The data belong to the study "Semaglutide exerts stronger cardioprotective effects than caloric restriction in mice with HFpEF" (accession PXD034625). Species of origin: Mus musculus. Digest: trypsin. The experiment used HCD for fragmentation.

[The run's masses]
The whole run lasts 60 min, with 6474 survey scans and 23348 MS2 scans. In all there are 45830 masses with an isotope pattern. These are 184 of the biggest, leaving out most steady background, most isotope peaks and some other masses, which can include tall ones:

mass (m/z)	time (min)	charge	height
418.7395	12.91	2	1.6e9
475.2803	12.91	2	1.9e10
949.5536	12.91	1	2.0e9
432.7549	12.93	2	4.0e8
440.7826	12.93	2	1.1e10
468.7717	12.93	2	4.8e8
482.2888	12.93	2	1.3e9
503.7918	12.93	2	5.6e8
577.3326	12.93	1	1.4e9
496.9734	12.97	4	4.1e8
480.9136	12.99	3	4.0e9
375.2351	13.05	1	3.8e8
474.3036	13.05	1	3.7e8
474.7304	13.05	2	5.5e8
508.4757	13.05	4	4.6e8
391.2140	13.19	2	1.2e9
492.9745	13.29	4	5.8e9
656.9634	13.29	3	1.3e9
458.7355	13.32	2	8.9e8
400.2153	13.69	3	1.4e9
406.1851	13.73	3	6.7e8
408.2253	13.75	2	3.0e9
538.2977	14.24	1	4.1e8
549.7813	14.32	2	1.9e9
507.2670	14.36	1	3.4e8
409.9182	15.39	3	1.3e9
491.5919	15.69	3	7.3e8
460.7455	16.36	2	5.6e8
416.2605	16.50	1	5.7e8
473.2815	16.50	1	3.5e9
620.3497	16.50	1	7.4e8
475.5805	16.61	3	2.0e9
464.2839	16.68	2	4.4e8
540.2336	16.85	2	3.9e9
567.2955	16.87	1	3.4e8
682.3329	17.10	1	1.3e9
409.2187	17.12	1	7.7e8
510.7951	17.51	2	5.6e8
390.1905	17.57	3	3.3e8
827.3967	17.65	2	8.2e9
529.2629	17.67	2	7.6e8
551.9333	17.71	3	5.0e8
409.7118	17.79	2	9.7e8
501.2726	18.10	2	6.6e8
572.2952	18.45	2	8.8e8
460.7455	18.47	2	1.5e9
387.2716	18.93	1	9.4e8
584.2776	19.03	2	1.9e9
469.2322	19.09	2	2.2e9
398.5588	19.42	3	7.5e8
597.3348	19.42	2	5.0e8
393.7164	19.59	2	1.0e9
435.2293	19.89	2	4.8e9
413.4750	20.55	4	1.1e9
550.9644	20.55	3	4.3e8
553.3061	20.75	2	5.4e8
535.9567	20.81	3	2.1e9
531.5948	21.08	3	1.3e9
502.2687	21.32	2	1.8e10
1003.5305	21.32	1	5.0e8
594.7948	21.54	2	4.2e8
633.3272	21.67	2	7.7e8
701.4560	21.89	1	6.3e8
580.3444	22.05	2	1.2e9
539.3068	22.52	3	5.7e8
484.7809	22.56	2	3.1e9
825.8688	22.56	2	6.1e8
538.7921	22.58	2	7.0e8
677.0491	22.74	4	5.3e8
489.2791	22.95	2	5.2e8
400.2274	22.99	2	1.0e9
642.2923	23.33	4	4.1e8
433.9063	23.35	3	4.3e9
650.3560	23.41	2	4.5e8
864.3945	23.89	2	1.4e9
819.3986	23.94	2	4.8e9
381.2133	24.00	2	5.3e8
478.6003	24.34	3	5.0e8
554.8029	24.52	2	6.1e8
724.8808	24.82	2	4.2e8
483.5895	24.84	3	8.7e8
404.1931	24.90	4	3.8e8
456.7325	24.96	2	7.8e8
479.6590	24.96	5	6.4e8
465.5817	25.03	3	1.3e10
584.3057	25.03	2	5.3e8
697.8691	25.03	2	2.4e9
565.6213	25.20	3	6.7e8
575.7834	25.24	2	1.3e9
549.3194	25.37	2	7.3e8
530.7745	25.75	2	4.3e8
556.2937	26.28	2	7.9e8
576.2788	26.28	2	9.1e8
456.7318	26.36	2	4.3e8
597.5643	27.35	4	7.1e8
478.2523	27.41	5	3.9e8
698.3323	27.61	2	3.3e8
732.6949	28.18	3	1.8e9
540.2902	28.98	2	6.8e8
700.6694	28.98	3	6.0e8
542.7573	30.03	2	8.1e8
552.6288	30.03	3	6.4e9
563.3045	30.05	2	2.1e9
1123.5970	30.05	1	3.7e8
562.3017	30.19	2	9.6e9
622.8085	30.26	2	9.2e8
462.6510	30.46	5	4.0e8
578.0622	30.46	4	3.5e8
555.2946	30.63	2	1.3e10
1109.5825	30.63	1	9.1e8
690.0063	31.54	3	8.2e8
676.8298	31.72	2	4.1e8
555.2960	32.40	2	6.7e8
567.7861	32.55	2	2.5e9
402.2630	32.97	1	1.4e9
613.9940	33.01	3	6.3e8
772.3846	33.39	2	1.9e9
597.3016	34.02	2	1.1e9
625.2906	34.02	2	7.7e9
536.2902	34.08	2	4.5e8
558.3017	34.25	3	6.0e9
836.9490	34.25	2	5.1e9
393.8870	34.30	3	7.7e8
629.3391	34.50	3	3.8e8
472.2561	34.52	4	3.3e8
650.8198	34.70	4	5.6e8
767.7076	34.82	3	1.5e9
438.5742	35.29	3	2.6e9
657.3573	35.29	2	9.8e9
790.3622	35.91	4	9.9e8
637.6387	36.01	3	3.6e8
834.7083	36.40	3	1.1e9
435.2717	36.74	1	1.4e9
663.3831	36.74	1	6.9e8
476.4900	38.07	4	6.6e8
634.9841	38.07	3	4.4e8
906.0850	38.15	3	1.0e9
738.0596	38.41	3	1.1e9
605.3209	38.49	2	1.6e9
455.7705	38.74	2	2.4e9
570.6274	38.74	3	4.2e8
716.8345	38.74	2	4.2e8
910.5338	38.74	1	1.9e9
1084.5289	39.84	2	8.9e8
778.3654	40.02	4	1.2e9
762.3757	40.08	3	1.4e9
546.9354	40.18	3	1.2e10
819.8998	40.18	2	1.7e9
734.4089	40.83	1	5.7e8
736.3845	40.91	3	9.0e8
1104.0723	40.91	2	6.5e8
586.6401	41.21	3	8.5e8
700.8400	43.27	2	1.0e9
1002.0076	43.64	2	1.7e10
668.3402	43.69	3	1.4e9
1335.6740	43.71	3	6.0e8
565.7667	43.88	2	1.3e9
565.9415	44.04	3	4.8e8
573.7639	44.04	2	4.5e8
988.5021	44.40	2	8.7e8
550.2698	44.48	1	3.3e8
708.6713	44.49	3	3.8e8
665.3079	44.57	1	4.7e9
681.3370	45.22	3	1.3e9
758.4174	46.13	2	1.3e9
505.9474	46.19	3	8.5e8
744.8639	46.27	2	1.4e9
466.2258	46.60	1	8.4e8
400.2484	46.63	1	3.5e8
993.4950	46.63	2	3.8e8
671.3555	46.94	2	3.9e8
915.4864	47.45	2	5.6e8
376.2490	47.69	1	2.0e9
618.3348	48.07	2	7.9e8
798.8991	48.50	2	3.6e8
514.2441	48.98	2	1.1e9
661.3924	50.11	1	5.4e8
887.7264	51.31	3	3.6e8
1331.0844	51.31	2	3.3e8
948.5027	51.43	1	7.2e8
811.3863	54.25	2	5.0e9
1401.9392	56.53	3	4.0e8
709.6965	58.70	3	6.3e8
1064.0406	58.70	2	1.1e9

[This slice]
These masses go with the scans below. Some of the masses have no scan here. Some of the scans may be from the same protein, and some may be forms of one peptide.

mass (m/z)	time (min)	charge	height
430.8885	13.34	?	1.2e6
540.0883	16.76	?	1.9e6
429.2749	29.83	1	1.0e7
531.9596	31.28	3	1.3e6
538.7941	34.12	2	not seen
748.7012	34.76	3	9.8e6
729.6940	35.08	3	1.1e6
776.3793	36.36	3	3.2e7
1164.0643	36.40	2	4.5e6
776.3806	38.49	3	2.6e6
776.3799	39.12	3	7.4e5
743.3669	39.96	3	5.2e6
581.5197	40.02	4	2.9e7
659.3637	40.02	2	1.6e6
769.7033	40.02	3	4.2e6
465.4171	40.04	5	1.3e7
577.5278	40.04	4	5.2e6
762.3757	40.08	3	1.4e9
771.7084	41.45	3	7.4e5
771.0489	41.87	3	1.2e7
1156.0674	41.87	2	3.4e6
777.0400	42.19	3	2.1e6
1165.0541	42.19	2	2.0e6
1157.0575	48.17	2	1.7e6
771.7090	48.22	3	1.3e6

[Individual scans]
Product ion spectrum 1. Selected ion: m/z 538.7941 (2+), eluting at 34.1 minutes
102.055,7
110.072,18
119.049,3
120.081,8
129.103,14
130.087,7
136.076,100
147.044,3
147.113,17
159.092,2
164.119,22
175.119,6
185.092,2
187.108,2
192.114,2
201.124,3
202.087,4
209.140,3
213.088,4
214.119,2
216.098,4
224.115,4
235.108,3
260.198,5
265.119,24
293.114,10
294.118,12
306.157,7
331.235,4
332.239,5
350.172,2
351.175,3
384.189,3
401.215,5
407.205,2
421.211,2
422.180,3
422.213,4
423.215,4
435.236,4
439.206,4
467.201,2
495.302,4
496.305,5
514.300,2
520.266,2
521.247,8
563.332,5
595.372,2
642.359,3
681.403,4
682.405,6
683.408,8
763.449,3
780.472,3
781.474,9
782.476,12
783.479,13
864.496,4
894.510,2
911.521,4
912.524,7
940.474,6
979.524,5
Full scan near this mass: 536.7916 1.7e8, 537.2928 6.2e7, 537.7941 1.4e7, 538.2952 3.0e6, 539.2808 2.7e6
Best match: PDTSIKPYR
Posterior probability: 0.75
Other possibilities: anything else (prob. 0.25)
Source protein: Fibrinogen beta chain (Fgb, Q8K0E8), if the peptide is right
Fragment matches:
immonium Y 136.08
y1 175.12
a2 185.09
b2 213.09
y3 435.24
y4 563.33
y6 763.45
y7 864.50
y8 979.52

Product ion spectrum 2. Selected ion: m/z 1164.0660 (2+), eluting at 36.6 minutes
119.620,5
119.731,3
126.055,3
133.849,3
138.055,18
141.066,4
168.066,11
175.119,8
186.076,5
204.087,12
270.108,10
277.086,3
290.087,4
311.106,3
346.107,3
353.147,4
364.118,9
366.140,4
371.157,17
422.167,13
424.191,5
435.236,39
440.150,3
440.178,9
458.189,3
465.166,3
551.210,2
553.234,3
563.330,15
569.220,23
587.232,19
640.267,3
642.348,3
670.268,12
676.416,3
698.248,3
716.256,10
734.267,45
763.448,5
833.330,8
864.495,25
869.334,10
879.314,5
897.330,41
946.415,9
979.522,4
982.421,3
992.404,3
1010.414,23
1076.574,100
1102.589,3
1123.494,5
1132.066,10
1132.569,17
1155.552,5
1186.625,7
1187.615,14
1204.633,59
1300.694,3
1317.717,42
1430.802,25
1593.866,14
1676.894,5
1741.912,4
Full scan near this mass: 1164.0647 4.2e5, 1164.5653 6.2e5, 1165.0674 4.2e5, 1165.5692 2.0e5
Best match: (+26.02)-GGETSEM(+15.99)YLIQPDTSIKPYR
Posterior probability: 0.90
Other possibilities: none in contention
Source protein: Fibrinogen beta chain (Fgb, Q8K0E8)
Fragment matches:
b2 141.07
y1 175.12
b3 270.11
internal-EM(+15.99) 277.09
internal-M(+15.99)Y 311.11
internal-SEM(+15.99)-18 346.11
b4-18 353.15
internal-SEM(+15.99) 364.12
b4 371.16
internal-M(+15.99)YL 424.19
y3 435.24
internal-EM(+15.99)Y 440.15
b5-18 440.18
b5 458.19
internal-TSEM(+15.99) 465.17
internal-EM(+15.99)YL 553.23
y4 563.33
b6-18 569.22
b6 587.23
internal-PDTSIK 642.35
b7-64 670.27
y5 676.42
b7-18 716.26
b7 734.27
y6 763.45
b8-64 833.33
y7 864.50
a8 869.33
b8-18 879.31
b8 897.33
b9-64 946.42
y8 979.52
a9 982.42
b9-18 992.40
b9 1010.41
y9 1076.57
b10 1123.49
prec-64(2+) 1132.07
prec-64(2+) isotope 1132.57
prec-17(2+) 1155.55
y10-18 1186.63
y10-17 1187.62
y10 1204.63
y11-17 1300.69
y11 1317.72
y12 1430.80
y13 1593.87
y14-64 1676.89

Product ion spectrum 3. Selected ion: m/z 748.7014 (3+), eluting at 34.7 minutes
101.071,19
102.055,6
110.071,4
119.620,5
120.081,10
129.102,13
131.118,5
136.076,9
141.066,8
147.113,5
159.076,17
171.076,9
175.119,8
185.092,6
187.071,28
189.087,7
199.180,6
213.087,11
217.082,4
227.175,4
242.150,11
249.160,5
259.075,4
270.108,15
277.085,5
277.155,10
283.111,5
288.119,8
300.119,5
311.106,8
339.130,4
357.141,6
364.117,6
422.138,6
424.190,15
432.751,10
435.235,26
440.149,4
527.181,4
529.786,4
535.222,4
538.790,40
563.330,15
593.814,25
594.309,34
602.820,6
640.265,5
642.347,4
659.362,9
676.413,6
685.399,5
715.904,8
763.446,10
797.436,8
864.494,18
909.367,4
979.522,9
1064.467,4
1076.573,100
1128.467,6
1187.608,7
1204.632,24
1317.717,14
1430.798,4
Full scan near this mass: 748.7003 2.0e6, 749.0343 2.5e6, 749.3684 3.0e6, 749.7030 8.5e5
Relative to scan 2, the neutral mass is about 83.04 Da lighter. The peaks in common include that scan's y5, y6, y7, y8, y9, y10, y11 and y12. Moved by the same mass: scan 2's b3 to 187.07 (b2 here), b4 to 288.12 (b3 here).
Best match: GETSEM(+15.99)YLIQPDTSIKPYR
Posterior probability: 0.99
Other possibilities: none in contention
Source protein: Fibrinogen beta chain (Fgb, Q8K0E8)
Fragment matches:
immonium Q 101.07
immonium E 102.06
immonium Y 136.08
a2 159.08
internal-TS-18 171.08
y1 175.12
internal-PD-28 185.09
b2 187.07
internal-TS 189.09
internal-LI-28 199.18
internal-PD 213.09
internal-SE 217.08
internal-LI 227.18
internal-IQ 242.15
internal-YL-28 249.16
internal-EM(+15.99)-18 259.08
b3-18 270.11
internal-EM(+15.99) 277.09
internal-YL 277.16
internal-M(+15.99)Y-28 283.11
b3 288.12
internal-M(+15.99)Y 311.11
b4-18 357.14
internal-SEM(+15.99) 364.12
internal-EM(+15.99)Y-18 422.14
internal-M(+15.99)YL 424.19
y7(2+) 432.75
y3 435.24
internal-EM(+15.99)Y 440.15
internal-SEM(+15.99)Y 527.18
y9-18(2+) 529.79
y9(2+) 538.79
y4 563.33
y10-18(2+) 593.81
y10-17(2+) 594.31
y10(2+) 602.82
internal-PDTSIK 642.35
y11(2+) 659.36
y5 676.41
y12(2+) 715.90
y6 763.45
y13(2+) 797.44
y7 864.49
b8-18 909.37
y8 979.52
y9 1076.57
y10-17 1187.61
y10 1204.63
y11 1317.72
y12 1430.80

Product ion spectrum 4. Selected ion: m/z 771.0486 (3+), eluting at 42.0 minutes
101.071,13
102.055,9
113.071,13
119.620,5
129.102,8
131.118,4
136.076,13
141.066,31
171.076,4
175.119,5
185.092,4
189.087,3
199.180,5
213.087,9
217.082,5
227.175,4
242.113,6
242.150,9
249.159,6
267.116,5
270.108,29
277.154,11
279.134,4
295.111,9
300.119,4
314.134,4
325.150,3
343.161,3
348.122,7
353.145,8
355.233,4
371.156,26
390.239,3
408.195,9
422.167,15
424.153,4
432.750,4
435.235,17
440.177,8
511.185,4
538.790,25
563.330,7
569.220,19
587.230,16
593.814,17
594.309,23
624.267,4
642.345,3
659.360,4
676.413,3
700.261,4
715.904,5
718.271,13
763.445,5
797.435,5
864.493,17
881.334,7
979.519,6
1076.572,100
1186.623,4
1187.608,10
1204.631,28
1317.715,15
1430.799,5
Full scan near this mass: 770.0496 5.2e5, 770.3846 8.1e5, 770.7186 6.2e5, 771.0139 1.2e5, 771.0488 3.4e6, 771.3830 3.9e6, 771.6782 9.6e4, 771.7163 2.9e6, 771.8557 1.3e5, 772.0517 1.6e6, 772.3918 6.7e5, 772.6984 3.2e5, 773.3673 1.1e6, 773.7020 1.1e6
Against scan 2, this peptide measures about 15.99 Da lighter. The peaks in common include that scan's y5, y6, y7, y8, y9, y10, y11 and y12. Shifted by that mass: that scan's b7 to 718.27, b8 to 881.33.
Best match: (+26.02)-GGETSEMYLIQPDTSIKPYR
Posterior probability: 0.90
Other possibilities: none in contention
Source protein: Fibrinogen beta chain (Fgb, Q8K0E8)
Fragment matches:
immonium Q 101.07
immonium E 102.06
a2 113.07
immonium Y 136.08
b2 141.07
internal-TS-18 171.08
y1 175.12
internal-PD-28 185.09
internal-TS 189.09
internal-LI-28 199.18
internal-PD 213.09
internal-SE 217.08
internal-LI 227.18
a3 242.11
internal-IQ 242.15
internal-YL-28 249.16
internal-MY-28 267.12
b3 270.11
internal-YL 277.15
internal-MY 295.11
internal-PDT 314.13
a4 343.16
internal-SEM 348.12
b4-18 353.15
internal-LIQ 355.23
b4 371.16
internal-YLI 390.24
internal-MYL 408.20
internal-EMY 424.15
y7(2+) 432.75
y3 435.24
b5-18 440.18
internal-SEMY 511.19
y9(2+) 538.79
y4 563.33
b6-18 569.22
b6 587.23
y10-18(2+) 593.81
y10-17(2+) 594.31
internal-PDTSIK 642.35
y11(2+) 659.36
y5 676.41
b7-18 700.26
y12(2+) 715.90
b7 718.27
y6 763.45
y13(2+) 797.44
y7 864.49
b8 881.33
y8 979.52
y9 1076.57
y10-18 1186.62
y10-17 1187.61
y10 1204.63
y11 1317.72
y12 1430.80

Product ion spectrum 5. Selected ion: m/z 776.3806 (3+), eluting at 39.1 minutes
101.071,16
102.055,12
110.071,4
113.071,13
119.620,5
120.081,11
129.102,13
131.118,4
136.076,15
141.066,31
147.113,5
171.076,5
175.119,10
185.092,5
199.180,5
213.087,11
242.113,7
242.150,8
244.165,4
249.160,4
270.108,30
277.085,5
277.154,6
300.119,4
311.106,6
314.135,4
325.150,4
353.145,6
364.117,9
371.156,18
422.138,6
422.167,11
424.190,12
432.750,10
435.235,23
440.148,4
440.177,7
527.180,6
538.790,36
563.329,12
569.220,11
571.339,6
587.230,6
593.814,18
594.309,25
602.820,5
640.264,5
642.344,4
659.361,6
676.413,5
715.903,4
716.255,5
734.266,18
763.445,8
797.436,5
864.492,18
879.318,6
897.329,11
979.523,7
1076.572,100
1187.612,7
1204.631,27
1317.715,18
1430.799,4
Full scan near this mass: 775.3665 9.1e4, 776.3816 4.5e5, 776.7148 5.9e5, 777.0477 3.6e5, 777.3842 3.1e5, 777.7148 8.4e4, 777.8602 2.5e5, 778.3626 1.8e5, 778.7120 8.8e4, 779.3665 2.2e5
The same neutral mass as scan 2, in a different charge state, but 2 min later. The peaks in common include that scan's y5, y6, y7, y8, y9, y10, y11 and y12.
Best match: (+26.02)-GGETSEM(+15.99)YLIQPDTSIKPYR
Posterior probability: 0.90
Other possibilities: none in contention
Source protein: Fibrinogen beta chain (Fgb, Q8K0E8)
Fragment matches:
immonium Q 101.07
immonium E 102.06
a2 113.07
immonium Y 136.08
b2 141.07
y1 175.12
internal-PD-28 185.09
internal-PD 213.09
a3 242.11
internal-IQ 242.15
internal-YL-28 249.16
b3 270.11
internal-EM(+15.99) 277.09
internal-YL 277.15
internal-M(+15.99)Y 311.11
internal-PDT 314.14
b4-18 353.15
internal-SEM(+15.99) 364.12
b4 371.16
internal-EM(+15.99)Y-18 422.14
internal-M(+15.99)YL 424.19
y7(2+) 432.75
y3 435.24
internal-EM(+15.99)Y 440.15
b5-18 440.18
internal-SEM(+15.99)Y 527.18
y9(2+) 538.79
y4 563.33
b6-18 569.22
b6 587.23
y10-18(2+) 593.81
y10-17(2+) 594.31
y10(2+) 602.82
internal-PDTSIK 642.34
y11(2+) 659.36
y5 676.41
y12(2+) 715.90
b7-18 716.26
b7 734.27
y6 763.45
y13(2+) 797.44
y7 864.49
b8-18 879.32
b8 897.33
y8 979.52
y9 1076.57
y10-17 1187.61
y10 1204.63
y11 1317.72
y12 1430.80

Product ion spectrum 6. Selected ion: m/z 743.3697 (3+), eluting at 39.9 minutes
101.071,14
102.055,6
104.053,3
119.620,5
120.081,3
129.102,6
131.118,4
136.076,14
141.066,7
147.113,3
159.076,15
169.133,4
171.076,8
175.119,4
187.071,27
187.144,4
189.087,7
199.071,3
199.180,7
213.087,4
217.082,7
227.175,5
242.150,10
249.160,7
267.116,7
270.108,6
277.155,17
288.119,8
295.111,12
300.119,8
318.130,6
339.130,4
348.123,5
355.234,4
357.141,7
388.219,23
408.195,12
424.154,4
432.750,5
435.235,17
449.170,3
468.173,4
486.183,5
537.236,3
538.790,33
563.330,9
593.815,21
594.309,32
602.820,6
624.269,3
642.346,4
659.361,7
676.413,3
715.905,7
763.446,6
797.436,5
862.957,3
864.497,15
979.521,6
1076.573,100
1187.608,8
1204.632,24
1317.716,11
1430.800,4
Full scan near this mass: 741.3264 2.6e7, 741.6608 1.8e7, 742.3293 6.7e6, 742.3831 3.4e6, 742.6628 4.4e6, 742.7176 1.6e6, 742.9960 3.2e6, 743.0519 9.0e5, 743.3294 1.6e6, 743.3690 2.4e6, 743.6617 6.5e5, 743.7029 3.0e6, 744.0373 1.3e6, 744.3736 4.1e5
Against scan 3, this peptide measures about 16.00 Da lighter. The peaks in common include that scan's y9(2+), y10, y10(2+), y11, y11(2+), y12, y12(2+) and y13(2+).
Best match: GETSEMYLIQPDTSIKPYR
Posterior probability: 0.99
Other possibilities: none in contention
Source protein: Fibrinogen beta chain (Fgb, Q8K0E8)
Fragment matches:
immonium Q 101.07
immonium E 102.06
immonium M 104.05
immonium Y 136.08
a2 159.08
internal-TS-18 171.08
y1 175.12
b2 187.07
internal-TS 189.09
internal-SE-18 199.07
internal-LI-28 199.18
internal-PD 213.09
internal-SE 217.08
internal-LI 227.18
internal-IQ 242.15
internal-YL-28 249.16
internal-MY-28 267.12
b3-18 270.11
internal-YL 277.16
b3 288.12
internal-MY 295.11
internal-ETS-18 300.12
internal-ETS 318.13
internal-SEM 348.12
internal-LIQ 355.23
b4-18 357.14
internal-MYL 408.20
internal-EMY 424.15
y7(2+) 432.75
y3 435.24
internal-TSEM 449.17
b5-18 486.18
internal-EMYL 537.24
y9(2+) 538.79
y4 563.33
y10-18(2+) 593.82
y10-17(2+) 594.31
y10(2+) 602.82
internal-PDTSIK 642.35
y11(2+) 659.36
y5 676.41
y12(2+) 715.91
y6 763.45
y13(2+) 797.44
y14(2+) 862.96
y7 864.50
y8 979.52
y9 1076.57
y10-17 1187.61
y10 1204.63
y11 1317.72
y12 1430.80

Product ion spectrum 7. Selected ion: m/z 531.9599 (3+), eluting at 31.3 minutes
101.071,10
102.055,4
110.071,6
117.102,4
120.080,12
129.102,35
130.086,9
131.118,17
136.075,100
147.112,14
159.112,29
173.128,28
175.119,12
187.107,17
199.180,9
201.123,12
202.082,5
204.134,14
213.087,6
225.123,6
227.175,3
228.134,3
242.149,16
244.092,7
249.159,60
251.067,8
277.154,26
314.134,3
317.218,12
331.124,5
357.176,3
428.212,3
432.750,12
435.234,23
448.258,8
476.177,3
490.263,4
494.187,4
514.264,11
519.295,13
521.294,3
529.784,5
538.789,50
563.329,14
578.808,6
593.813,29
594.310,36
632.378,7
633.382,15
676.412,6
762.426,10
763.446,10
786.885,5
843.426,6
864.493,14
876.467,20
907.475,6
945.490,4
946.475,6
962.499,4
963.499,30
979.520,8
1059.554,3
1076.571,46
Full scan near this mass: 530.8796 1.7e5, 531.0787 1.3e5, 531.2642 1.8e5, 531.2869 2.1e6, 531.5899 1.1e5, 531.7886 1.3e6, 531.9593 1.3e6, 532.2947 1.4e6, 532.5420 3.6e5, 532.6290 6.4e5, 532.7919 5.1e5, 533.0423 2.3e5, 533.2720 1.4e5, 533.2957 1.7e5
Relative to scan 6, this peptide measures about 634.23 Da lighter. Recurring here: that scan's y4, y5, y6, y7, y7(2+), y8, y9 and y9(2+).
Best match: YLIQPDTSIKPYR
Posterior probability: 0.99
Other possibilities: none in contention
Source protein: Fibrinogen beta chain (Fgb, Q8K0E8)
Fragment matches:
immonium Q 101.07
immonium Y 136.08
internal-SI-28 173.13
y1 175.12
internal-LI-28 199.18
internal-SI 201.12
internal-PD 213.09
internal-LI 227.18
internal-IQ 242.15
a2 249.16
b2 277.15
internal-PDT 314.13
y7(2+) 432.75
y3 435.23
y8(2+) 490.26
y9-18(2+) 529.78
y9(2+) 538.79
y4 563.33
y10-18(2+) 593.81
y10-17(2+) 594.31
y5 676.41
y6 763.45
y7 864.49
y8-17 962.50
y8 979.52
y9-17 1059.55
y9 1076.57

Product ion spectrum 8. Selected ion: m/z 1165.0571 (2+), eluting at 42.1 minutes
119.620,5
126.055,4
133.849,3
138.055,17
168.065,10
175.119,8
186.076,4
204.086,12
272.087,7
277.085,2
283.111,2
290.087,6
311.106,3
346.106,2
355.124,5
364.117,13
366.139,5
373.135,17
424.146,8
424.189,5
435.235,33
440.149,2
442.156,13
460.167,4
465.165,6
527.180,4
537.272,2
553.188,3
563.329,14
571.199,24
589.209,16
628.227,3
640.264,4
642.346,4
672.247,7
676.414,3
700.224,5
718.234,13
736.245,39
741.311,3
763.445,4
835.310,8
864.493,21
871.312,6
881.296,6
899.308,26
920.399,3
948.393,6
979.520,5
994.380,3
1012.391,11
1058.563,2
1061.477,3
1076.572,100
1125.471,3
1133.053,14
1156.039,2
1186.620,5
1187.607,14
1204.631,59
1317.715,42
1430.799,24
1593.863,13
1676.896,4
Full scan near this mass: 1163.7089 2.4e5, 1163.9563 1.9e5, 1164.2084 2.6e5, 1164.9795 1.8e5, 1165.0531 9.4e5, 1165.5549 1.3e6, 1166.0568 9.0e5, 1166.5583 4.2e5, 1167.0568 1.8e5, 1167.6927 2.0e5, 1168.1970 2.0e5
Against scan 5, this peptide measures about 1.98 Da heavier. Shared peaks include scan 5's y5, y6, y7, y8, y9, y10, y11 and y12. Shifted by that mass: that scan's b3 to 272.09, b4 to 373.14, b6 to 589.21, b7 to 736.25, b8 to 899.31.
Best match: (+27.99)-GGETSEM(+15.99)YLIQPDTSIKPYR
Posterior probability: 0.85
Other possibilities: anything else (prob. 0.15)
Source protein: Fibrinogen beta chain (Fgb, Q8K0E8)
Fragment matches:
y1 175.12
b3 272.09
internal-EM(+15.99) 277.09
internal-M(+15.99)Y-28 283.11
internal-M(+15.99)Y 311.11
internal-SEM(+15.99)-18 346.11
b4-18 355.12
internal-SEM(+15.99) 364.12
b4 373.14
internal-M(+15.99)YL 424.19
y3 435.24
internal-EM(+15.99)Y 440.15
b5-18 442.16
b5 460.17
internal-TSEM(+15.99) 465.17
internal-SEM(+15.99)Y 527.18
internal-M(+15.99)YLI 537.27
y4 563.33
b6-18 571.20
b6 589.21
internal-PDTSIK 642.35
b7-64 672.25
y5 676.41
b7-18 718.23
b7 736.25
y6 763.45
b8-64 835.31
y7 864.49
a8 871.31
b8-18 881.30
b8 899.31
b9-64 948.39
y8 979.52
b9-18 994.38
b9 1012.39
y9-18 1058.56
b10-64 1061.48
y9 1076.57
b10 1125.47
prec-64(2+) 1133.05
prec-18(2+) 1156.04
y10-18 1186.62
y10-17 1187.61
y10 1204.63
y11 1317.72
y12 1430.80
y13 1593.86
y14-64 1676.90

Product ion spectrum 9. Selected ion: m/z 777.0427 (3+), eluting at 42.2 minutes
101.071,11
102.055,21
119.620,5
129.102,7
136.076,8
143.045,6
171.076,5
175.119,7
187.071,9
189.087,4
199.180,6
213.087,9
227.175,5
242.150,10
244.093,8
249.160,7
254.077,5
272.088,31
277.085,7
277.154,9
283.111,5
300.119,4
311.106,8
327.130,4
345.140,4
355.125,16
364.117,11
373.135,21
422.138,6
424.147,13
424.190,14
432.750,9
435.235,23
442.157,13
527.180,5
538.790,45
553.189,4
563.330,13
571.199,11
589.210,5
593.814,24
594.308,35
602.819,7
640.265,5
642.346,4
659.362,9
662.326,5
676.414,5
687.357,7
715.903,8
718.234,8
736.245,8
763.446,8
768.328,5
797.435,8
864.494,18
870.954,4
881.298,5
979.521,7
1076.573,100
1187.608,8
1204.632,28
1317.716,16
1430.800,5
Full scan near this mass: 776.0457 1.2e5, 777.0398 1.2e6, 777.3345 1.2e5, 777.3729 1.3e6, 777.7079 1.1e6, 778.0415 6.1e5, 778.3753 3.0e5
Same neutral mass as scan 8, at another charge and at about the same time. Recurring here: that scan's y5, y6, y7, y8, y9, y10, y11 and y12.
Best match: (+27.99)-GGETSEM(+15.99)YLIQPDTSIKPYR
Posterior probability: 0.85
Other possibilities: anything else (prob. 0.15)
Source protein: Fibrinogen beta chain (Fgb, Q8K0E8)
Fragment matches:
immonium Q 101.07
immonium E 102.06
immonium Y 136.08
b2 143.05
internal-TS-18 171.08
y1 175.12
internal-GE 187.07
internal-TS 189.09
internal-LI-28 199.18
internal-PD 213.09
internal-LI 227.18
internal-IQ 242.15
a3 244.09
internal-YL-28 249.16
b3-18 254.08
b3 272.09
internal-EM(+15.99) 277.09
internal-YL 277.15
internal-M(+15.99)Y-28 283.11
internal-M(+15.99)Y 311.11
a4 345.14
b4-18 355.13
internal-SEM(+15.99) 364.12
b4 373.14
internal-M(+15.99)YL 424.19
y7(2+) 432.75
y3 435.24
b5-18 442.16
internal-SEM(+15.99)Y 527.18
y9(2+) 538.79
y4 563.33
b6-18 571.20
b6 589.21
y10-18(2+) 593.81
y10-17(2+) 594.31
y10(2+) 602.82
internal-PDTSIK 642.35
y11(2+) 659.36
y5 676.41
y12(2+) 715.90
b7-18 718.23
b7 736.25
y6 763.45
y13(2+) 797.44
y7 864.49
y14(2+) 870.95
b8-18 881.30
y8 979.52
y9 1076.57
y10-17 1187.61
y10 1204.63
y11 1317.72
y12 1430.80

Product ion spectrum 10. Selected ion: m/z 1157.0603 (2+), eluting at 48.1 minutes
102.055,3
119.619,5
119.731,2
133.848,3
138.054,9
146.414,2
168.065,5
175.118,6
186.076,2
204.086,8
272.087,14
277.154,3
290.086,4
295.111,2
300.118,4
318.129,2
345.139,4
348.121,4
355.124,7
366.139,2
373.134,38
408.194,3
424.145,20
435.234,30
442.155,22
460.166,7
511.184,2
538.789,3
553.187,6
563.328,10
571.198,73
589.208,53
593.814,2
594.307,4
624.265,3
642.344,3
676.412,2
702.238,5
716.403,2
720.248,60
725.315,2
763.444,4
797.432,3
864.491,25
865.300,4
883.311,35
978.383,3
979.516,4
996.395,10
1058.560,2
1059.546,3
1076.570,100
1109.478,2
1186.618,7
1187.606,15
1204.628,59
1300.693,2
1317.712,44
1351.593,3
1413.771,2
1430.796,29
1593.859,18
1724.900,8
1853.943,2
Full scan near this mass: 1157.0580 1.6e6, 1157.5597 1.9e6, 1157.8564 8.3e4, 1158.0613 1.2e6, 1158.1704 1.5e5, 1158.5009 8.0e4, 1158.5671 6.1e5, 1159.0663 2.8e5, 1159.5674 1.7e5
Compared with scan 8, this peptide measures about 15.99 Da lighter. Shared peaks include that scan's y6, y7, y8, y9, y10, y11, y12 and y13. Moved by the same mass: scan 8's b7 to 720.25, b8 to 883.31, b9 to 996.40, b10 to 1109.48.
Best match: (+27.99)-GGETSEMYLIQPDTSIKPYR
Posterior probability: 0.90
Other possibilities: none in contention
Source protein: Fibrinogen beta chain (Fgb, Q8K0E8)
Fragment matches:
immonium E 102.06
y1 175.12
b3 272.09
internal-YL 277.15
internal-MY 295.11
internal-ETS-18 300.12
internal-ETS 318.13
a4 345.14
internal-SEM 348.12
b4-18 355.12
b4 373.13
internal-MYL 408.19
y3 435.23
b5-18 442.16
b5 460.17
internal-SEMY 511.18
y4 563.33
b6-18 571.20
b6 589.21
y10-18(2+) 593.81
y10-17(2+) 594.31
internal-PDTSIK 642.34
y5 676.41
b7-18 702.24
b7 720.25
y6 763.44
y13(2+) 797.43
y7 864.49
b8-18 865.30
b8 883.31
b9-18 978.38
y8 979.52
b9 996.40
y9-18 1058.56
y9-17 1059.55
y9 1076.57
b10 1109.48
y10-18 1186.62
y10-17 1187.61
y10 1204.63
y11-17 1300.69
y11 1317.71
y12-17 1413.77
y12 1430.80
y13 1593.86
y14 1724.90
y15 1853.94

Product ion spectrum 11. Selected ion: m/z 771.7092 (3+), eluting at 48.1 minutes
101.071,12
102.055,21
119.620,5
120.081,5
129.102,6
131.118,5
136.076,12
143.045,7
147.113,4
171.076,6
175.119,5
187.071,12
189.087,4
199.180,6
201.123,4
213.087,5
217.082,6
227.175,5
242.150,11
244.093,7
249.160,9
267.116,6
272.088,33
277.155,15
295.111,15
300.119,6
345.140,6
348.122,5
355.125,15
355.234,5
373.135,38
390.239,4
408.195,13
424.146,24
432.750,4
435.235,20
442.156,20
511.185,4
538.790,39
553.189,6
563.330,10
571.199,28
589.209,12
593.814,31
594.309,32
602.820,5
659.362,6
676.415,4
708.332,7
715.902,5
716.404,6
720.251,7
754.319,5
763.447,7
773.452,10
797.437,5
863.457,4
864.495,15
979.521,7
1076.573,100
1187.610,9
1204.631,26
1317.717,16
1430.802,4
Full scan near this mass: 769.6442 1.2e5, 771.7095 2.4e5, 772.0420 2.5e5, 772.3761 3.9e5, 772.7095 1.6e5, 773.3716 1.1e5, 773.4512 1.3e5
The same neutral mass as scan 10, at another charge and at about the same time. Recurring here: scan 10's y6, y7, y8, y9, y10, y11, y12 and y13(2+).
Best match: (+27.99)-GGETSEMYLIQPDTSIKPYR
Posterior probability: 0.85
Other possibilities: anything else (prob. 0.15)
Source protein: Fibrinogen beta chain (Fgb, Q8K0E8)
Fragment matches:
immonium Q 101.07
immonium E 102.06
immonium Y 136.08
b2 143.05
internal-TS-18 171.08
y1 175.12
internal-GE 187.07
internal-TS 189.09
internal-LI-28 199.18
internal-SI 201.12
internal-PD 213.09
internal-SE 217.08
internal-LI 227.18
internal-IQ 242.15
a3 244.09
internal-YL-28 249.16
internal-MY-28 267.12
b3 272.09
internal-YL 277.16
internal-MY 295.11
a4 345.14
internal-SEM 348.12
b4-18 355.13
internal-LIQ 355.23
b4 373.14
internal-YLI 390.24
internal-MYL 408.20
y7(2+) 432.75
y3 435.24
b5-18 442.16
internal-SEMY 511.19
y9(2+) 538.79
y4 563.33
b6-18 571.20
b6 589.21
y10-18(2+) 593.81
y10-17(2+) 594.31
y10(2+) 602.82
y11(2+) 659.36
y5 676.42
y12(2+) 715.90
y12(2+) isotope 716.40
b7 720.25
y6 763.45
y13(2+) 797.44
y7 864.50
y8 979.52
y9 1076.57
y10-17 1187.61
y10 1204.63
y11 1317.72
y12 1430.80

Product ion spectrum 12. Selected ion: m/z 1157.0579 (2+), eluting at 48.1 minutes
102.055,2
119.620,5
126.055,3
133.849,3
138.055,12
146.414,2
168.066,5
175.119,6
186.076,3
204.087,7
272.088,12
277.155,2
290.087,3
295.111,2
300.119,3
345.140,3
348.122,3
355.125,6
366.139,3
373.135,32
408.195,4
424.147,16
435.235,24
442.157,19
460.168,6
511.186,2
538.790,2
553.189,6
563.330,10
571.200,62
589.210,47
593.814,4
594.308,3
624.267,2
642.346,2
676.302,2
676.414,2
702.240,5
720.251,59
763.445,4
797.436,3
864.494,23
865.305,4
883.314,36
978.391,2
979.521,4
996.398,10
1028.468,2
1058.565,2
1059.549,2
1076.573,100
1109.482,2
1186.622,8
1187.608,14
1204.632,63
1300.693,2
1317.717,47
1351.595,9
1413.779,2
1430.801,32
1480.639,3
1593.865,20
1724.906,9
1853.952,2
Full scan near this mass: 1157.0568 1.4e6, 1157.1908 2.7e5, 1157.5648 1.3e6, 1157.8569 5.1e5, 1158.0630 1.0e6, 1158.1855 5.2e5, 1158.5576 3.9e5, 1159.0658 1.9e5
Same neutral mass as scan 11, in a different charge state and at about the same time. Recurring here: that scan's y6, y7, y8, y9, y10, y11, y12 and y13(2+).
Best match: (+27.99)-GGETSEMYLIQPDTSIKPYR
Posterior probability: 0.90
Other possibilities: none in contention
Source protein: Fibrinogen beta chain (Fgb, Q8K0E8)
Fragment matches:
immonium E 102.06
y1 175.12
b3 272.09
internal-YL 277.16
internal-MY 295.11
a4 345.14
internal-SEM 348.12
b4-18 355.13
b4 373.14
internal-MYL 408.20
y3 435.24
b5-18 442.16
b5 460.17
internal-SEMY 511.19
y4 563.33
b6-18 571.20
b6 589.21
y10-18(2+) 593.81
y10-17(2+) 594.31
internal-PDTSIK 642.35
y5 676.41
b7-18 702.24
b7 720.25
y6 763.45
y13(2+) 797.44
y7 864.49
b8-18 865.31
b8 883.31
b9-18 978.39
y8 979.52
b9 996.40
y9-18 1058.57
y9-17 1059.55
y9 1076.57
b10 1109.48
y10-18 1186.62
y10-17 1187.61
y10 1204.63
y11-17 1300.69
y11 1317.72
y12-17 1413.78
y12 1430.80
y13 1593.87
y14 1724.91
y15 1853.95

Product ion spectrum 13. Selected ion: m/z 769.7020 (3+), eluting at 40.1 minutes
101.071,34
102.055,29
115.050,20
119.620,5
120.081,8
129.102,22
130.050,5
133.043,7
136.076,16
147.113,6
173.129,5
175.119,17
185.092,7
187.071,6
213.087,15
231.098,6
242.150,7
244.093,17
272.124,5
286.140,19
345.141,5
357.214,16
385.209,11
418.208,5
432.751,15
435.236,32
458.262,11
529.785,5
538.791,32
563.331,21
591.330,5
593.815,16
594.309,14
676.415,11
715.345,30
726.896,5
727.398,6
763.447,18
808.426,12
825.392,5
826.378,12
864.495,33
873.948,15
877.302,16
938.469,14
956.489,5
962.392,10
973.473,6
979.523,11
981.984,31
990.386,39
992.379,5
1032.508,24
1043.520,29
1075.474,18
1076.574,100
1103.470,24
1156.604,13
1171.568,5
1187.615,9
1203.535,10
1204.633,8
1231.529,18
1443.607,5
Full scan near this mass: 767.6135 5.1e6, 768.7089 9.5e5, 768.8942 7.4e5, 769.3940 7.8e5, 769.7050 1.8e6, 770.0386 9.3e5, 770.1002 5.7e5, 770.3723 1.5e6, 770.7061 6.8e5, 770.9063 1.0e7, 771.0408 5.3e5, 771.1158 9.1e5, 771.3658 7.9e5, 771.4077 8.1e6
Best match: unassigned

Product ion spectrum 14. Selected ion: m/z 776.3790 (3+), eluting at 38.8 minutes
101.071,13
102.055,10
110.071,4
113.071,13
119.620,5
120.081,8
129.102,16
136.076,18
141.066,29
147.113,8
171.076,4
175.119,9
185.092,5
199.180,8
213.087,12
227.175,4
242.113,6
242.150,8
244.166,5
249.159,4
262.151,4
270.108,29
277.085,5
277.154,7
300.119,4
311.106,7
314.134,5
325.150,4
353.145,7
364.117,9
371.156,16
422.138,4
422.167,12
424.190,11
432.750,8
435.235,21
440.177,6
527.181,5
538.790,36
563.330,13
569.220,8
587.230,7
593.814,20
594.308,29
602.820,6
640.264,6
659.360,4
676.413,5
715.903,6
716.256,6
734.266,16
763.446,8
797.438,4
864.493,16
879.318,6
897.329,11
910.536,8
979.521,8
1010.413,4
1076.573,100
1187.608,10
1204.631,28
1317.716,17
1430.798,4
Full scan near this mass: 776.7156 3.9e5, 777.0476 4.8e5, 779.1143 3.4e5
Same neutral mass as scan 2, at another charge, but 2 min later. Shared peaks include scan 2's y5, y6, y7, y8, y9, y10, y11 and y12.
Best match: (+26.02)-GGETSEM(+15.99)YLIQPDTSIKPYR
Posterior probability: 0.90
Other possibilities: none in contention
Source protein: Fibrinogen beta chain (Fgb, Q8K0E8)
Fragment matches:
immonium Q 101.07
immonium E 102.06
a2 113.07
immonium Y 136.08
b2 141.07
y1 175.12
internal-PD-28 185.09
internal-LI-28 199.18
internal-PD 213.09
internal-LI 227.18
a3 242.11
internal-IQ 242.15
internal-YL-28 249.16
b3 270.11
internal-EM(+15.99) 277.09
internal-YL 277.15
internal-M(+15.99)Y 311.11
internal-PDT 314.13
b4-18 353.15
internal-SEM(+15.99) 364.12
b4 371.16
internal-M(+15.99)YL 424.19
y7(2+) 432.75
y3 435.24
b5-18 440.18
internal-SEM(+15.99)Y 527.18
y9(2+) 538.79
y4 563.33
b6-18 569.22
b6 587.23
y10-18(2+) 593.81
y10-17(2+) 594.31
y10(2+) 602.82
y11(2+) 659.36
y5 676.41
y12(2+) 715.90
b7-18 716.26
b7 734.27
y6 763.45
y13(2+) 797.44
y7 864.49
b8-18 879.32
b8 897.33
y8 979.52
b9 1010.41
y9 1076.57
y10-17 1187.61
y10 1204.63
y11 1317.72
y12 1430.80

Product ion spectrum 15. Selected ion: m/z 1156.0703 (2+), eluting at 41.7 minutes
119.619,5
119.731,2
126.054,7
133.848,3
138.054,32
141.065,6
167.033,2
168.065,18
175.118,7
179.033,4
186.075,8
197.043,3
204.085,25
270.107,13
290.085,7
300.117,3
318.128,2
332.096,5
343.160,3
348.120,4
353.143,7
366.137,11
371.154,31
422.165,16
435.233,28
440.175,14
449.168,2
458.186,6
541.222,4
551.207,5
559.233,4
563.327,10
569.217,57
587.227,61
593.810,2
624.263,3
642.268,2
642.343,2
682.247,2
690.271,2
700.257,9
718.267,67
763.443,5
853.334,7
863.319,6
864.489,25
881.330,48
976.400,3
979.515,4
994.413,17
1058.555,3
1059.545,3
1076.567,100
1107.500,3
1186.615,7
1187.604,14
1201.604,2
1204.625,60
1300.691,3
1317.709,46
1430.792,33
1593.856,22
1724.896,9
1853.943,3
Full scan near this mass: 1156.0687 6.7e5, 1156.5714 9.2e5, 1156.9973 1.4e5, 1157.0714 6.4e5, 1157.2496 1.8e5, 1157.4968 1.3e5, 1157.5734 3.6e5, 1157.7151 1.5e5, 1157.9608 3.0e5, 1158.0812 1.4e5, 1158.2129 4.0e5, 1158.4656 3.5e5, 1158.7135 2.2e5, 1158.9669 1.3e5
Same neutral mass as scan 4, at another charge and at about the same time. Shared peaks include scan 4's y4, y6, y7, y8, y9, y10, y11 and y12.
Best match: (+26.02)-GGETSEMYLIQPDTSIKPYR
Posterior probability: 0.90
Other possibilities: none in contention
Source protein: Fibrinogen beta chain (Fgb, Q8K0E8)
Fragment matches:
b2 141.07
y1 175.12
b3 270.11
internal-ETS-18 300.12
internal-ETS 318.13
a4 343.16
internal-SEM 348.12
b4-18 353.14
b4 371.15
y3 435.23
b5-18 440.18
internal-TSEM 449.17
b5 458.19
a6 559.23
y4 563.33
b6-18 569.22
b6 587.23
y10-18(2+) 593.81
internal-PDTSIK 642.34
a7 690.27
b7-18 700.26
b7 718.27
y6 763.44
a8 853.33
b8-18 863.32
y7 864.49
b8 881.33
b9-18 976.40
y8 979.52
b9 994.41
y9-18 1058.56
y9-17 1059.55
y9 1076.57
b10 1107.50
y10-18 1186.62
y10-17 1187.60
y10 1204.63
y11-17 1300.69
y11 1317.71
y12 1430.79
y13 1593.86
y14 1724.90
y15 1853.94

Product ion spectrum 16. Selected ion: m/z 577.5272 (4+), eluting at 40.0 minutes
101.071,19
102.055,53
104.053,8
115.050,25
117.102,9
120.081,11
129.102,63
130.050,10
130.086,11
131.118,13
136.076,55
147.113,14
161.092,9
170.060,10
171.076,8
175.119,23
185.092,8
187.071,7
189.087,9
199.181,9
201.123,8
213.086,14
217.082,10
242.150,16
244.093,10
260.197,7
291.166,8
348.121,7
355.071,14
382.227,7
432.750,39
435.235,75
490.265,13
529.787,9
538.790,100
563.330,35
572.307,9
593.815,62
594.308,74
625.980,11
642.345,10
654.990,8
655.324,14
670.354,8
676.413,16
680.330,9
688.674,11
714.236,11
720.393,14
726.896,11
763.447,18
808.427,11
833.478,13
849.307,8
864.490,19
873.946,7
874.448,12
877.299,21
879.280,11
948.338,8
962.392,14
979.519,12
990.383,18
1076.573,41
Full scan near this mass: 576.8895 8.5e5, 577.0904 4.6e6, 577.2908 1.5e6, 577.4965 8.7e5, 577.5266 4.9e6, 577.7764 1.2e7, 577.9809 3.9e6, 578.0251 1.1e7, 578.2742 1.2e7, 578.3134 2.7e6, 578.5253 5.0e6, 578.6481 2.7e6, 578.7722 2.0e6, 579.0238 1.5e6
Relative to scan 4, this peptide measures about 4.04 Da lighter. Shared peaks include that scan's y4, y5, y6, y7, y7(2+), y8, y9 and y9(2+). Shifted by that mass: that scan's b7 to 714.24, b8 to 877.30.
Best match: GGETSEMYLIQPDTSIKPYR with a sodium ion in place of a proton (+21.982 Da); the site is not settled
Posterior probability: 0.90
Other possibilities: none in contention
Source protein: Fibrinogen beta chain (Fgb, Q8K0E8)
Fragment matches:
immonium Q 101.07
immonium E 102.06
immonium M 104.05
b2 115.05
immonium Y 136.08
internal-TS-28 161.09
internal-TS-18 171.08
y1 175.12
internal-PD-28 185.09
internal-GE 187.07
internal-TS 189.09
internal-SI 201.12
internal-PD 213.09
internal-DT 217.08
internal-IQ 242.15
b3 244.09
y6(2+) 382.23
y7(2+) 432.75
y3 435.24
y8(2+) 490.27
y9-18(2+) 529.79
y9(2+) 538.79
y4 563.33
y10-18(2+) 593.82
y10-17(2+) 594.31
y15(3+) 625.98
internal-PDTSIK 642.35
y16(3+) 654.99
y16(3+) isotope 655.32
y5 676.41
y17(3+) 688.67
b7 714.24
y6 763.45
a8 849.31
y7 864.49
b8 877.30
a9 962.39
y8 979.52
b9 990.38
y9 1076.57

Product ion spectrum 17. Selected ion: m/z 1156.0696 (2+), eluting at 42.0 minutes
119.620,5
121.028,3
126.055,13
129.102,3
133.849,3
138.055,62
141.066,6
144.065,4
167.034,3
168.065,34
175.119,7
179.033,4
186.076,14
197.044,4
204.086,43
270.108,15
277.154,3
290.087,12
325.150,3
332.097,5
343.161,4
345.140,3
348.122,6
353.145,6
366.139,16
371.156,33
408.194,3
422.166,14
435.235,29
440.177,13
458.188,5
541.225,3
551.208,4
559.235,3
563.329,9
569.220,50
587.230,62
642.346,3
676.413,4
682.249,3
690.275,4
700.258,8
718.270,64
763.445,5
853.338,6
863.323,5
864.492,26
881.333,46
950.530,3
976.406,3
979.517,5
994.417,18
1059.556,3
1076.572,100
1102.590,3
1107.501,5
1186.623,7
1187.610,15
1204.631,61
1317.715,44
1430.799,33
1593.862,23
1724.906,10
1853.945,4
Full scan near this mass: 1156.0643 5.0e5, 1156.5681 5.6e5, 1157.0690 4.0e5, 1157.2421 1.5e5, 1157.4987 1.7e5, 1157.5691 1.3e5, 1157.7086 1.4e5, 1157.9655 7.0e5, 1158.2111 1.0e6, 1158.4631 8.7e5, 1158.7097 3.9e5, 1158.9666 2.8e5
The same neutral mass as scan 4, at another charge and at about the same time. Recurring here: that scan's y5, y6, y7, y8, y9, y10, y11 and y12.
Best match: (+26.02)-GGETSEMYLIQPDTSIKPYR
Posterior probability: 0.90
Other possibilities: none in contention
Source protein: Fibrinogen beta chain (Fgb, Q8K0E8)
Fragment matches:
b2 141.07
y1 175.12
b3 270.11
internal-YL 277.15
a4 343.16
internal-SEM 348.12
b4-18 353.15
b4 371.16
internal-MYL 408.19
y3 435.24
b5-18 440.18
b5 458.19
a6 559.24
y4 563.33
b6-18 569.22
b6 587.23
internal-PDTSIK 642.35
y5 676.41
a7 690.28
b7-18 700.26
b7 718.27
y6 763.45
a8 853.34
b8-18 863.32
y7 864.49
b8 881.33
b9-18 976.41
y8 979.52
b9 994.42
y9 1076.57
b10 1107.50
y10-18 1186.62
y10-17 1187.61
y10 1204.63
y11 1317.72
y12 1430.80
y13 1593.86
y14 1724.91
y15 1853.95

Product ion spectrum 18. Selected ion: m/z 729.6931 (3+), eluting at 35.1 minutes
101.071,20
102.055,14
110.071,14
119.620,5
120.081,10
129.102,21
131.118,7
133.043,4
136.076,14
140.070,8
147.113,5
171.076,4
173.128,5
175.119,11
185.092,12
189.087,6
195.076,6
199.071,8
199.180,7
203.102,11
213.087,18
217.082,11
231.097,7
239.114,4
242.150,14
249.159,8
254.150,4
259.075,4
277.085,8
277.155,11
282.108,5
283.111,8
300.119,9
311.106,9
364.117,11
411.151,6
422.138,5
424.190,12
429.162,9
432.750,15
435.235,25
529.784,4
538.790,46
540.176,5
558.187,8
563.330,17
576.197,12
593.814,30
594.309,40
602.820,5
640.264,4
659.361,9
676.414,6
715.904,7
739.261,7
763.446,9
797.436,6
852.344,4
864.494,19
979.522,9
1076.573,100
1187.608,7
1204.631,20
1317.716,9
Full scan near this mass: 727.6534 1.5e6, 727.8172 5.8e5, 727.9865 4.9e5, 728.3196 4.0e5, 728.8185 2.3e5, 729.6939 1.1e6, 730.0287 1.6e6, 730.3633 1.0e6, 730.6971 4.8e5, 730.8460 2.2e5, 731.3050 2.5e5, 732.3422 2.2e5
Against scan 3, the neutral mass is about 57.02 Da lighter. The peaks in common include that scan's y9, y9(2+), y10, y10(2+), y11, y11(2+), y12(2+) and y13(2+). Moved by the same mass: scan 3's b3 to 231.10 (b2 here).
Best match: ETSEM(+15.99)YLIQPDTSIKPYR
Posterior probability: 0.99
Other possibilities: none in contention
Source protein: Fibrinogen beta chain (Fgb, Q8K0E8)
Fragment matches:
immonium Q 101.07
a1 102.06
immonium Y 136.08
internal-TS-18 171.08
y1 175.12
internal-TS 189.09
internal-SE-18 199.07
a2 203.10
b2-18 213.09
internal-SE 217.08
b2 231.10
internal-IQ 242.15
internal-YL-28 249.16
internal-EM(+15.99)-18 259.08
internal-EM(+15.99) 277.09
internal-YL 277.16
internal-M(+15.99)Y-28 283.11
b3-18 300.12
internal-M(+15.99)Y 311.11
internal-SEM(+15.99) 364.12
internal-M(+15.99)YL 424.19
b4-18 429.16
y7(2+) 432.75
y3 435.24
y9-18(2+) 529.78
y9(2+) 538.79
y4 563.33
b5-18 576.20
y10-18(2+) 593.81
y10-17(2+) 594.31
y10(2+) 602.82
y11(2+) 659.36
y5 676.41
y12(2+) 715.90
b6-18 739.26
y6 763.45
y13(2+) 797.44
b7-18 852.34
y7 864.49
y8 979.52
y9 1076.57
y10-17 1187.61
y10 1204.63
y11 1317.72

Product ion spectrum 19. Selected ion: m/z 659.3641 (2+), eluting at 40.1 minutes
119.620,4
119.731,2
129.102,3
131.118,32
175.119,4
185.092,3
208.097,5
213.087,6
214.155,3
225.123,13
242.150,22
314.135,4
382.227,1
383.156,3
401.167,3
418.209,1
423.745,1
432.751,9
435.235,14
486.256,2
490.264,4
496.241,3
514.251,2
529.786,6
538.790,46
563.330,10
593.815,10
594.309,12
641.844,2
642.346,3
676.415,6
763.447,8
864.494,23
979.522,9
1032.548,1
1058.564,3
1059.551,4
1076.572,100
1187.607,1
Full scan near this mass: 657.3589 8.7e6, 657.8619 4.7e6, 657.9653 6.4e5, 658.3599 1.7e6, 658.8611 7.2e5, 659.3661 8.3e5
Against scan 7, this peptide measures about 276.14 Da lighter. Shared peaks include scan 7's y5, y6, y7, y7(2+), y8, y8(2+), y9 and y9(2+).
Best match: IQPDTSIKPYR
Posterior probability: 0.99
Other possibilities: none in contention
Source protein: Fibrinogen beta chain (Fgb, Q8K0E8)
Fragment matches:
y1 175.12
internal-PD-28 185.09
internal-PD 213.09
a2 214.16
b2-17 225.12
b2 242.15
internal-PDT 314.14
y6(2+) 382.23
internal-PDTS 401.17
y3-17 418.21
y7-18(2+) 423.75
y7(2+) 432.75
y3 435.24
y8(2+) 490.26
internal-PDTSI 514.25
y9-18(2+) 529.79
y9(2+) 538.79
y4 563.33
y10-18(2+) 593.82
y10-17(2+) 594.31
internal-PDTSIK 642.35
y5 676.42
y6 763.45
y7 864.49
y8 979.52
y9-18 1058.56
y9-17 1059.55
y9 1076.57
y10-17 1187.61

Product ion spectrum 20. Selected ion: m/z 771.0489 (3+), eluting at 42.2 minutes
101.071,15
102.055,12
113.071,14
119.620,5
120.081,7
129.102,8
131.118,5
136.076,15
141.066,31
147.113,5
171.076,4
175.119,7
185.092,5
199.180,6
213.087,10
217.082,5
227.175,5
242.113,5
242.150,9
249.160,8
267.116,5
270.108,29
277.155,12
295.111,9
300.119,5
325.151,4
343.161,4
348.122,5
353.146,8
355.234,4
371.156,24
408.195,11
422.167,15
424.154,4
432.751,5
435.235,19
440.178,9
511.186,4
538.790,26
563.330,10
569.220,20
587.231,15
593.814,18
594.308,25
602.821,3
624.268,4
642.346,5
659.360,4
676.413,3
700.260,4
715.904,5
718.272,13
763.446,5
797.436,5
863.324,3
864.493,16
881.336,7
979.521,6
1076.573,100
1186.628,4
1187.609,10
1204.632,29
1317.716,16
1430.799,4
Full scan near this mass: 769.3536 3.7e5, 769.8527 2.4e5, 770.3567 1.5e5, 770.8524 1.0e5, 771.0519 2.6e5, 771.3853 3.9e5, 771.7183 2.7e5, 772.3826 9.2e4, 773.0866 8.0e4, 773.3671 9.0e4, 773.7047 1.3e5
The same neutral mass as scan 17, at another charge and at about the same time. Recurring here: scan 17's y5, y6, y7, y8, y9, y10, y11 and y12.
Best match: (+26.02)-GGETSEMYLIQPDTSIKPYR
Posterior probability: 0.90
Other possibilities: none in contention
Source protein: Fibrinogen beta chain (Fgb, Q8K0E8)
Fragment matches:
immonium Q 101.07
immonium E 102.06
a2 113.07
immonium Y 136.08
b2 141.07
y1 175.12
internal-PD-28 185.09
internal-LI-28 199.18
internal-PD 213.09
internal-SE 217.08
internal-LI 227.18
a3 242.11
internal-IQ 242.15
internal-YL-28 249.16
internal-MY-28 267.12
b3 270.11
internal-YL 277.16
internal-MY 295.11
a4 343.16
internal-SEM 348.12
b4-18 353.15
internal-LIQ 355.23
b4 371.16
internal-MYL 408.20
internal-EMY 424.15
y7(2+) 432.75
y3 435.24
b5-18 440.18
internal-SEMY 511.19
y9(2+) 538.79
y4 563.33
b6-18 569.22
b6 587.23
y10-18(2+) 593.81
y10-17(2+) 594.31
y10(2+) 602.82
internal-PDTSIK 642.35
y11(2+) 659.36
y5 676.41
b7-18 700.26
y12(2+) 715.90
b7 718.27
y6 763.45
y13(2+) 797.44
b8-18 863.32
y7 864.49
b8 881.34
y8 979.52
y9 1076.57
y10-18 1186.63
y10-17 1187.61
y10 1204.63
y11 1317.72
y12 1430.80

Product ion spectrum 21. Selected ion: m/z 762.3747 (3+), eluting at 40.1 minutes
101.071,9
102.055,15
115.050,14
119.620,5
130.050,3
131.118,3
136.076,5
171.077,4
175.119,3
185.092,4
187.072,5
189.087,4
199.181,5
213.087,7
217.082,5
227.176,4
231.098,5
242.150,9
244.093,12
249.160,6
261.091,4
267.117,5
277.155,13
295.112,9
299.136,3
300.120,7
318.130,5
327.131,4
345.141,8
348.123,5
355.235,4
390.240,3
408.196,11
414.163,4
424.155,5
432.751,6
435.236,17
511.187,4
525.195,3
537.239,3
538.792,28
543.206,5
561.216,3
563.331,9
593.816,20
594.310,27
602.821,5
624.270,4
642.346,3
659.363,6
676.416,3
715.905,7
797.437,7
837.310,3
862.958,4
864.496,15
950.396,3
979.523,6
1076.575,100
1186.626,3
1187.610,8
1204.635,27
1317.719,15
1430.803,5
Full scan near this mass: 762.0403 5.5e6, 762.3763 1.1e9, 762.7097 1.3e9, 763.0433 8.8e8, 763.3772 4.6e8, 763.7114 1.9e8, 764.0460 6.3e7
Against scan 16, the neutral mass is about 21.98 Da lighter. The peaks in common include scan 16's y3, y4, y5, y7, y7(2+), y8, y9 and y9(2+).
Best match: GGETSEMYLIQPDTSIKPYR
Posterior probability: 0.99
Other possibilities: none in contention
Source protein: Fibrinogen beta chain (Fgb, Q8K0E8)
Fragment matches:
immonium Q 101.07
immonium E 102.06
b2 115.05
immonium Y 136.08
internal-TS-18 171.08
y1 175.12
internal-PD-28 185.09
internal-GE 187.07
internal-TS 189.09
internal-LI-28 199.18
internal-PD 213.09
internal-SE 217.08
internal-LI 227.18
internal-ET 231.10
internal-IQ 242.15
b3 244.09
internal-YL-28 249.16
internal-EM 261.09
internal-MY-28 267.12
internal-YL 277.16
internal-MY 295.11
internal-ETS-18 300.12
internal-ETS 318.13
b4-18 327.13
b4 345.14
internal-SEM 348.12
internal-LIQ 355.24
internal-YLI 390.24
internal-MYL 408.20
b5-18 414.16
internal-EMY 424.16
y7(2+) 432.75
y3 435.24
internal-SEMY 511.19
internal-EMYL 537.24
y9(2+) 538.79
b6-18 543.21
b6 561.22
y4 563.33
y10-18(2+) 593.82
y10-17(2+) 594.31
y10(2+) 602.82
internal-PDTSIK 642.35
y11(2+) 659.36
y5 676.42
y12(2+) 715.91
y13(2+) 797.44
b8-18 837.31
y14(2+) 862.96
y7 864.50
b9-18 950.40
y8 979.52
y9 1076.58
y10-18 1186.63
y10-17 1187.61
y10 1204.64
y11 1317.72
y12 1430.80

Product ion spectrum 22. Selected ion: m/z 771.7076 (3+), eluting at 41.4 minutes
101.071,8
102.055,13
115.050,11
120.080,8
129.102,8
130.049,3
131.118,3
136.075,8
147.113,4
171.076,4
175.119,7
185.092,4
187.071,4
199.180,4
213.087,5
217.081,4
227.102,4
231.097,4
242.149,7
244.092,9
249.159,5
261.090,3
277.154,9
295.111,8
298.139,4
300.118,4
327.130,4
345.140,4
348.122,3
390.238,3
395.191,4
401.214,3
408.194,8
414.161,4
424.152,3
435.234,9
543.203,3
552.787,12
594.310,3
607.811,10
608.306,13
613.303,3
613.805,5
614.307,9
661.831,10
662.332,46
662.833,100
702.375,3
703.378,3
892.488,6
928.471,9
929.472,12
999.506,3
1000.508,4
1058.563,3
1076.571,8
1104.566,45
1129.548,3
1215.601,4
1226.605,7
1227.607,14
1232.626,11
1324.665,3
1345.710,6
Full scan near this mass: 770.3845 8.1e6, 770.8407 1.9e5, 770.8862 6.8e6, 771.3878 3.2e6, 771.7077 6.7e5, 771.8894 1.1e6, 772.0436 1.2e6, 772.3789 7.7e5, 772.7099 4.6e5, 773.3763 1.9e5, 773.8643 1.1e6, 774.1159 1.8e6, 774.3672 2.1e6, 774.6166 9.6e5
Best match: GGETSEMYLIQPDTS(+27.99)IKPYR
Posterior probability: 0.25
Other possibilities: GGETSEMYLIQPDT(+27.99)SIKPYR (prob. 0.10); anything else (prob. 0.65)
The site of the modification is ambiguous.
Source protein: Fibrinogen beta chain (Fgb, Q8K0E8), if the peptide is right
Fragment matches for the first candidate:
immonium Q 101.07
immonium E 102.06
b2 115.05
immonium Y 136.08
y1 175.12
b3 244.09
b4-18 327.13
b4 345.14
internal-SEM 348.12
internal-YLI 390.24
internal-MYL 408.19
b5-18 414.16
internal-EMY 424.15
y3 435.23
b6-18 543.20
y9(2+) 552.79
y10-18(2+) 607.81
y10-17(2+) 608.31
y7 892.49
y9 1104.57
y10-17 1215.60
y10 1232.63
y11 1345.71

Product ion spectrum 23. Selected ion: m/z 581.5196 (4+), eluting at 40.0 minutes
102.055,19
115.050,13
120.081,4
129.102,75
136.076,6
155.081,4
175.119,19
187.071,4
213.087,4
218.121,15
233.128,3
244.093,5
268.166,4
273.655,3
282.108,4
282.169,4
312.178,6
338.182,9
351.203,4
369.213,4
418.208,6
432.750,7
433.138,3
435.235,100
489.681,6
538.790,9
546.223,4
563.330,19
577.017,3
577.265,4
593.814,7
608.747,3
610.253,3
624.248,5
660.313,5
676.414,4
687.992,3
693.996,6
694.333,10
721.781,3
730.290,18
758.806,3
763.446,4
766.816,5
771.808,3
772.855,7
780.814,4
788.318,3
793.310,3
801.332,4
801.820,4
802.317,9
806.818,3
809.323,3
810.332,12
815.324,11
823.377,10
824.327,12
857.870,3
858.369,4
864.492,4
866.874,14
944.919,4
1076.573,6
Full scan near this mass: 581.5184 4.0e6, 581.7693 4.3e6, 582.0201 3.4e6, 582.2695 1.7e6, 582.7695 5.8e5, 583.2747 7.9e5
Against scan 21, this peptide measures about 37.95 Da heavier. Recurring here: that scan's y1, y3, y4, y5, y7, y7(2+), y9 and y9(2+).
Best match: GGETSEMYLIQPDTSIKPYR with a calcium ion in place of two protons (+37.947 Da); the site is not settled
Posterior probability: 0.90
Other possibilities: none in contention
Source protein: Fibrinogen beta chain (Fgb, Q8K0E8)
Fragment matches:
immonium E 102.06
b2 115.05
immonium Y 136.08
y1 175.12
internal-GE 187.07
internal-PD 213.09
y3(2+) 218.12
b3 244.09
y4-17(2+) 273.66
y4(2+) 282.17
y2 338.18
y3-17 418.21
y7(2+) 432.75
y3 435.24
y9(2+) 538.79
y4 563.33
prec-18(4+) 577.02
prec-17(4+) 577.27
y10-18(2+) 593.81
y16(3+) 660.31
y5 676.41
y17(3+) 694.00
y17(3+) isotope 694.33
y6 763.45
y7 864.49
b17(2+) 944.92
y9 1076.57

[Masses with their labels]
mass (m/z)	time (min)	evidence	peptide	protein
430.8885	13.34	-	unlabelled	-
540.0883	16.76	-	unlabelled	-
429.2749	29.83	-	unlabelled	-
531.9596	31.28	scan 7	YLIQPDTSIKPYR	Fgb
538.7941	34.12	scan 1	PDTSIKPYR (uncertain)	Fgb, if the peptide is right
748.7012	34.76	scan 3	GETSEM(+15.99)YLIQPDTSIKPYR	Fgb
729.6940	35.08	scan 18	ETSEM(+15.99)YLIQPDTSIKPYR	Fgb
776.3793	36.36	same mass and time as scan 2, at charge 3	(+26.02)-GGETSEM(+15.99)YLIQPDTSIKPYR	Fgb
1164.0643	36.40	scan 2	(+26.02)-GGETSEM(+15.99)YLIQPDTSIKPYR	Fgb
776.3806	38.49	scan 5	(+26.02)-GGETSEM(+15.99)YLIQPDTSIKPYR	Fgb
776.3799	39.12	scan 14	(+26.02)-GGETSEM(+15.99)YLIQPDTSIKPYR	Fgb
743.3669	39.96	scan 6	GETSEMYLIQPDTSIKPYR	Fgb
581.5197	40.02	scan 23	GGETSEMYLIQPDTSIKPYR, carrying a calcium ion in place of two protons (+37.947 Da) at an undetermined site	Fgb
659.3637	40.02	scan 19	IQPDTSIKPYR	Fgb
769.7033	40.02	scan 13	unlabelled	-
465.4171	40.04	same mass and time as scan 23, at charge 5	GGETSEMYLIQPDTSIKPYR and a calcium ion in place of two protons (+37.947 Da), position not fixed by the fragments	Fgb
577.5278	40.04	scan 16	GGETSEMYLIQPDTSIKPYR with a sodium ion in place of a proton (+21.982 Da); the site is not settled	Fgb
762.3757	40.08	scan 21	GGETSEMYLIQPDTSIKPYR	Fgb
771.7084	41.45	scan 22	GGETSEMYLIQPDTS(+27.99)IKPYR (only a guess)	Fgb, if the peptide is right
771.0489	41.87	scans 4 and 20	(+26.02)-GGETSEMYLIQPDTSIKPYR	Fgb
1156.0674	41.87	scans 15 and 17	(+26.02)-GGETSEMYLIQPDTSIKPYR	Fgb
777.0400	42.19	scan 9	(+27.99)-GGETSEM(+15.99)YLIQPDTSIKPYR	Fgb
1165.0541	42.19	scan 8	(+27.99)-GGETSEM(+15.99)YLIQPDTSIKPYR	Fgb
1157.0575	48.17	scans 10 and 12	(+27.99)-GGETSEMYLIQPDTSIKPYR	Fgb
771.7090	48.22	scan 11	(+27.99)-GGETSEMYLIQPDTSIKPYR	Fgb

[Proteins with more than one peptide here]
- Scans 2, 3, 4, 5, 6, 7, 8, 9, 10, 11, 12, 14, 15, 16, 17, 18, 19, 20, 21 and 23: 5 peptides of Fibrinogen beta chain (Fgb, Q8K0E8). These scans cover residues 238-257 of its 481 residues. Scans 1 and 22 may belong here too.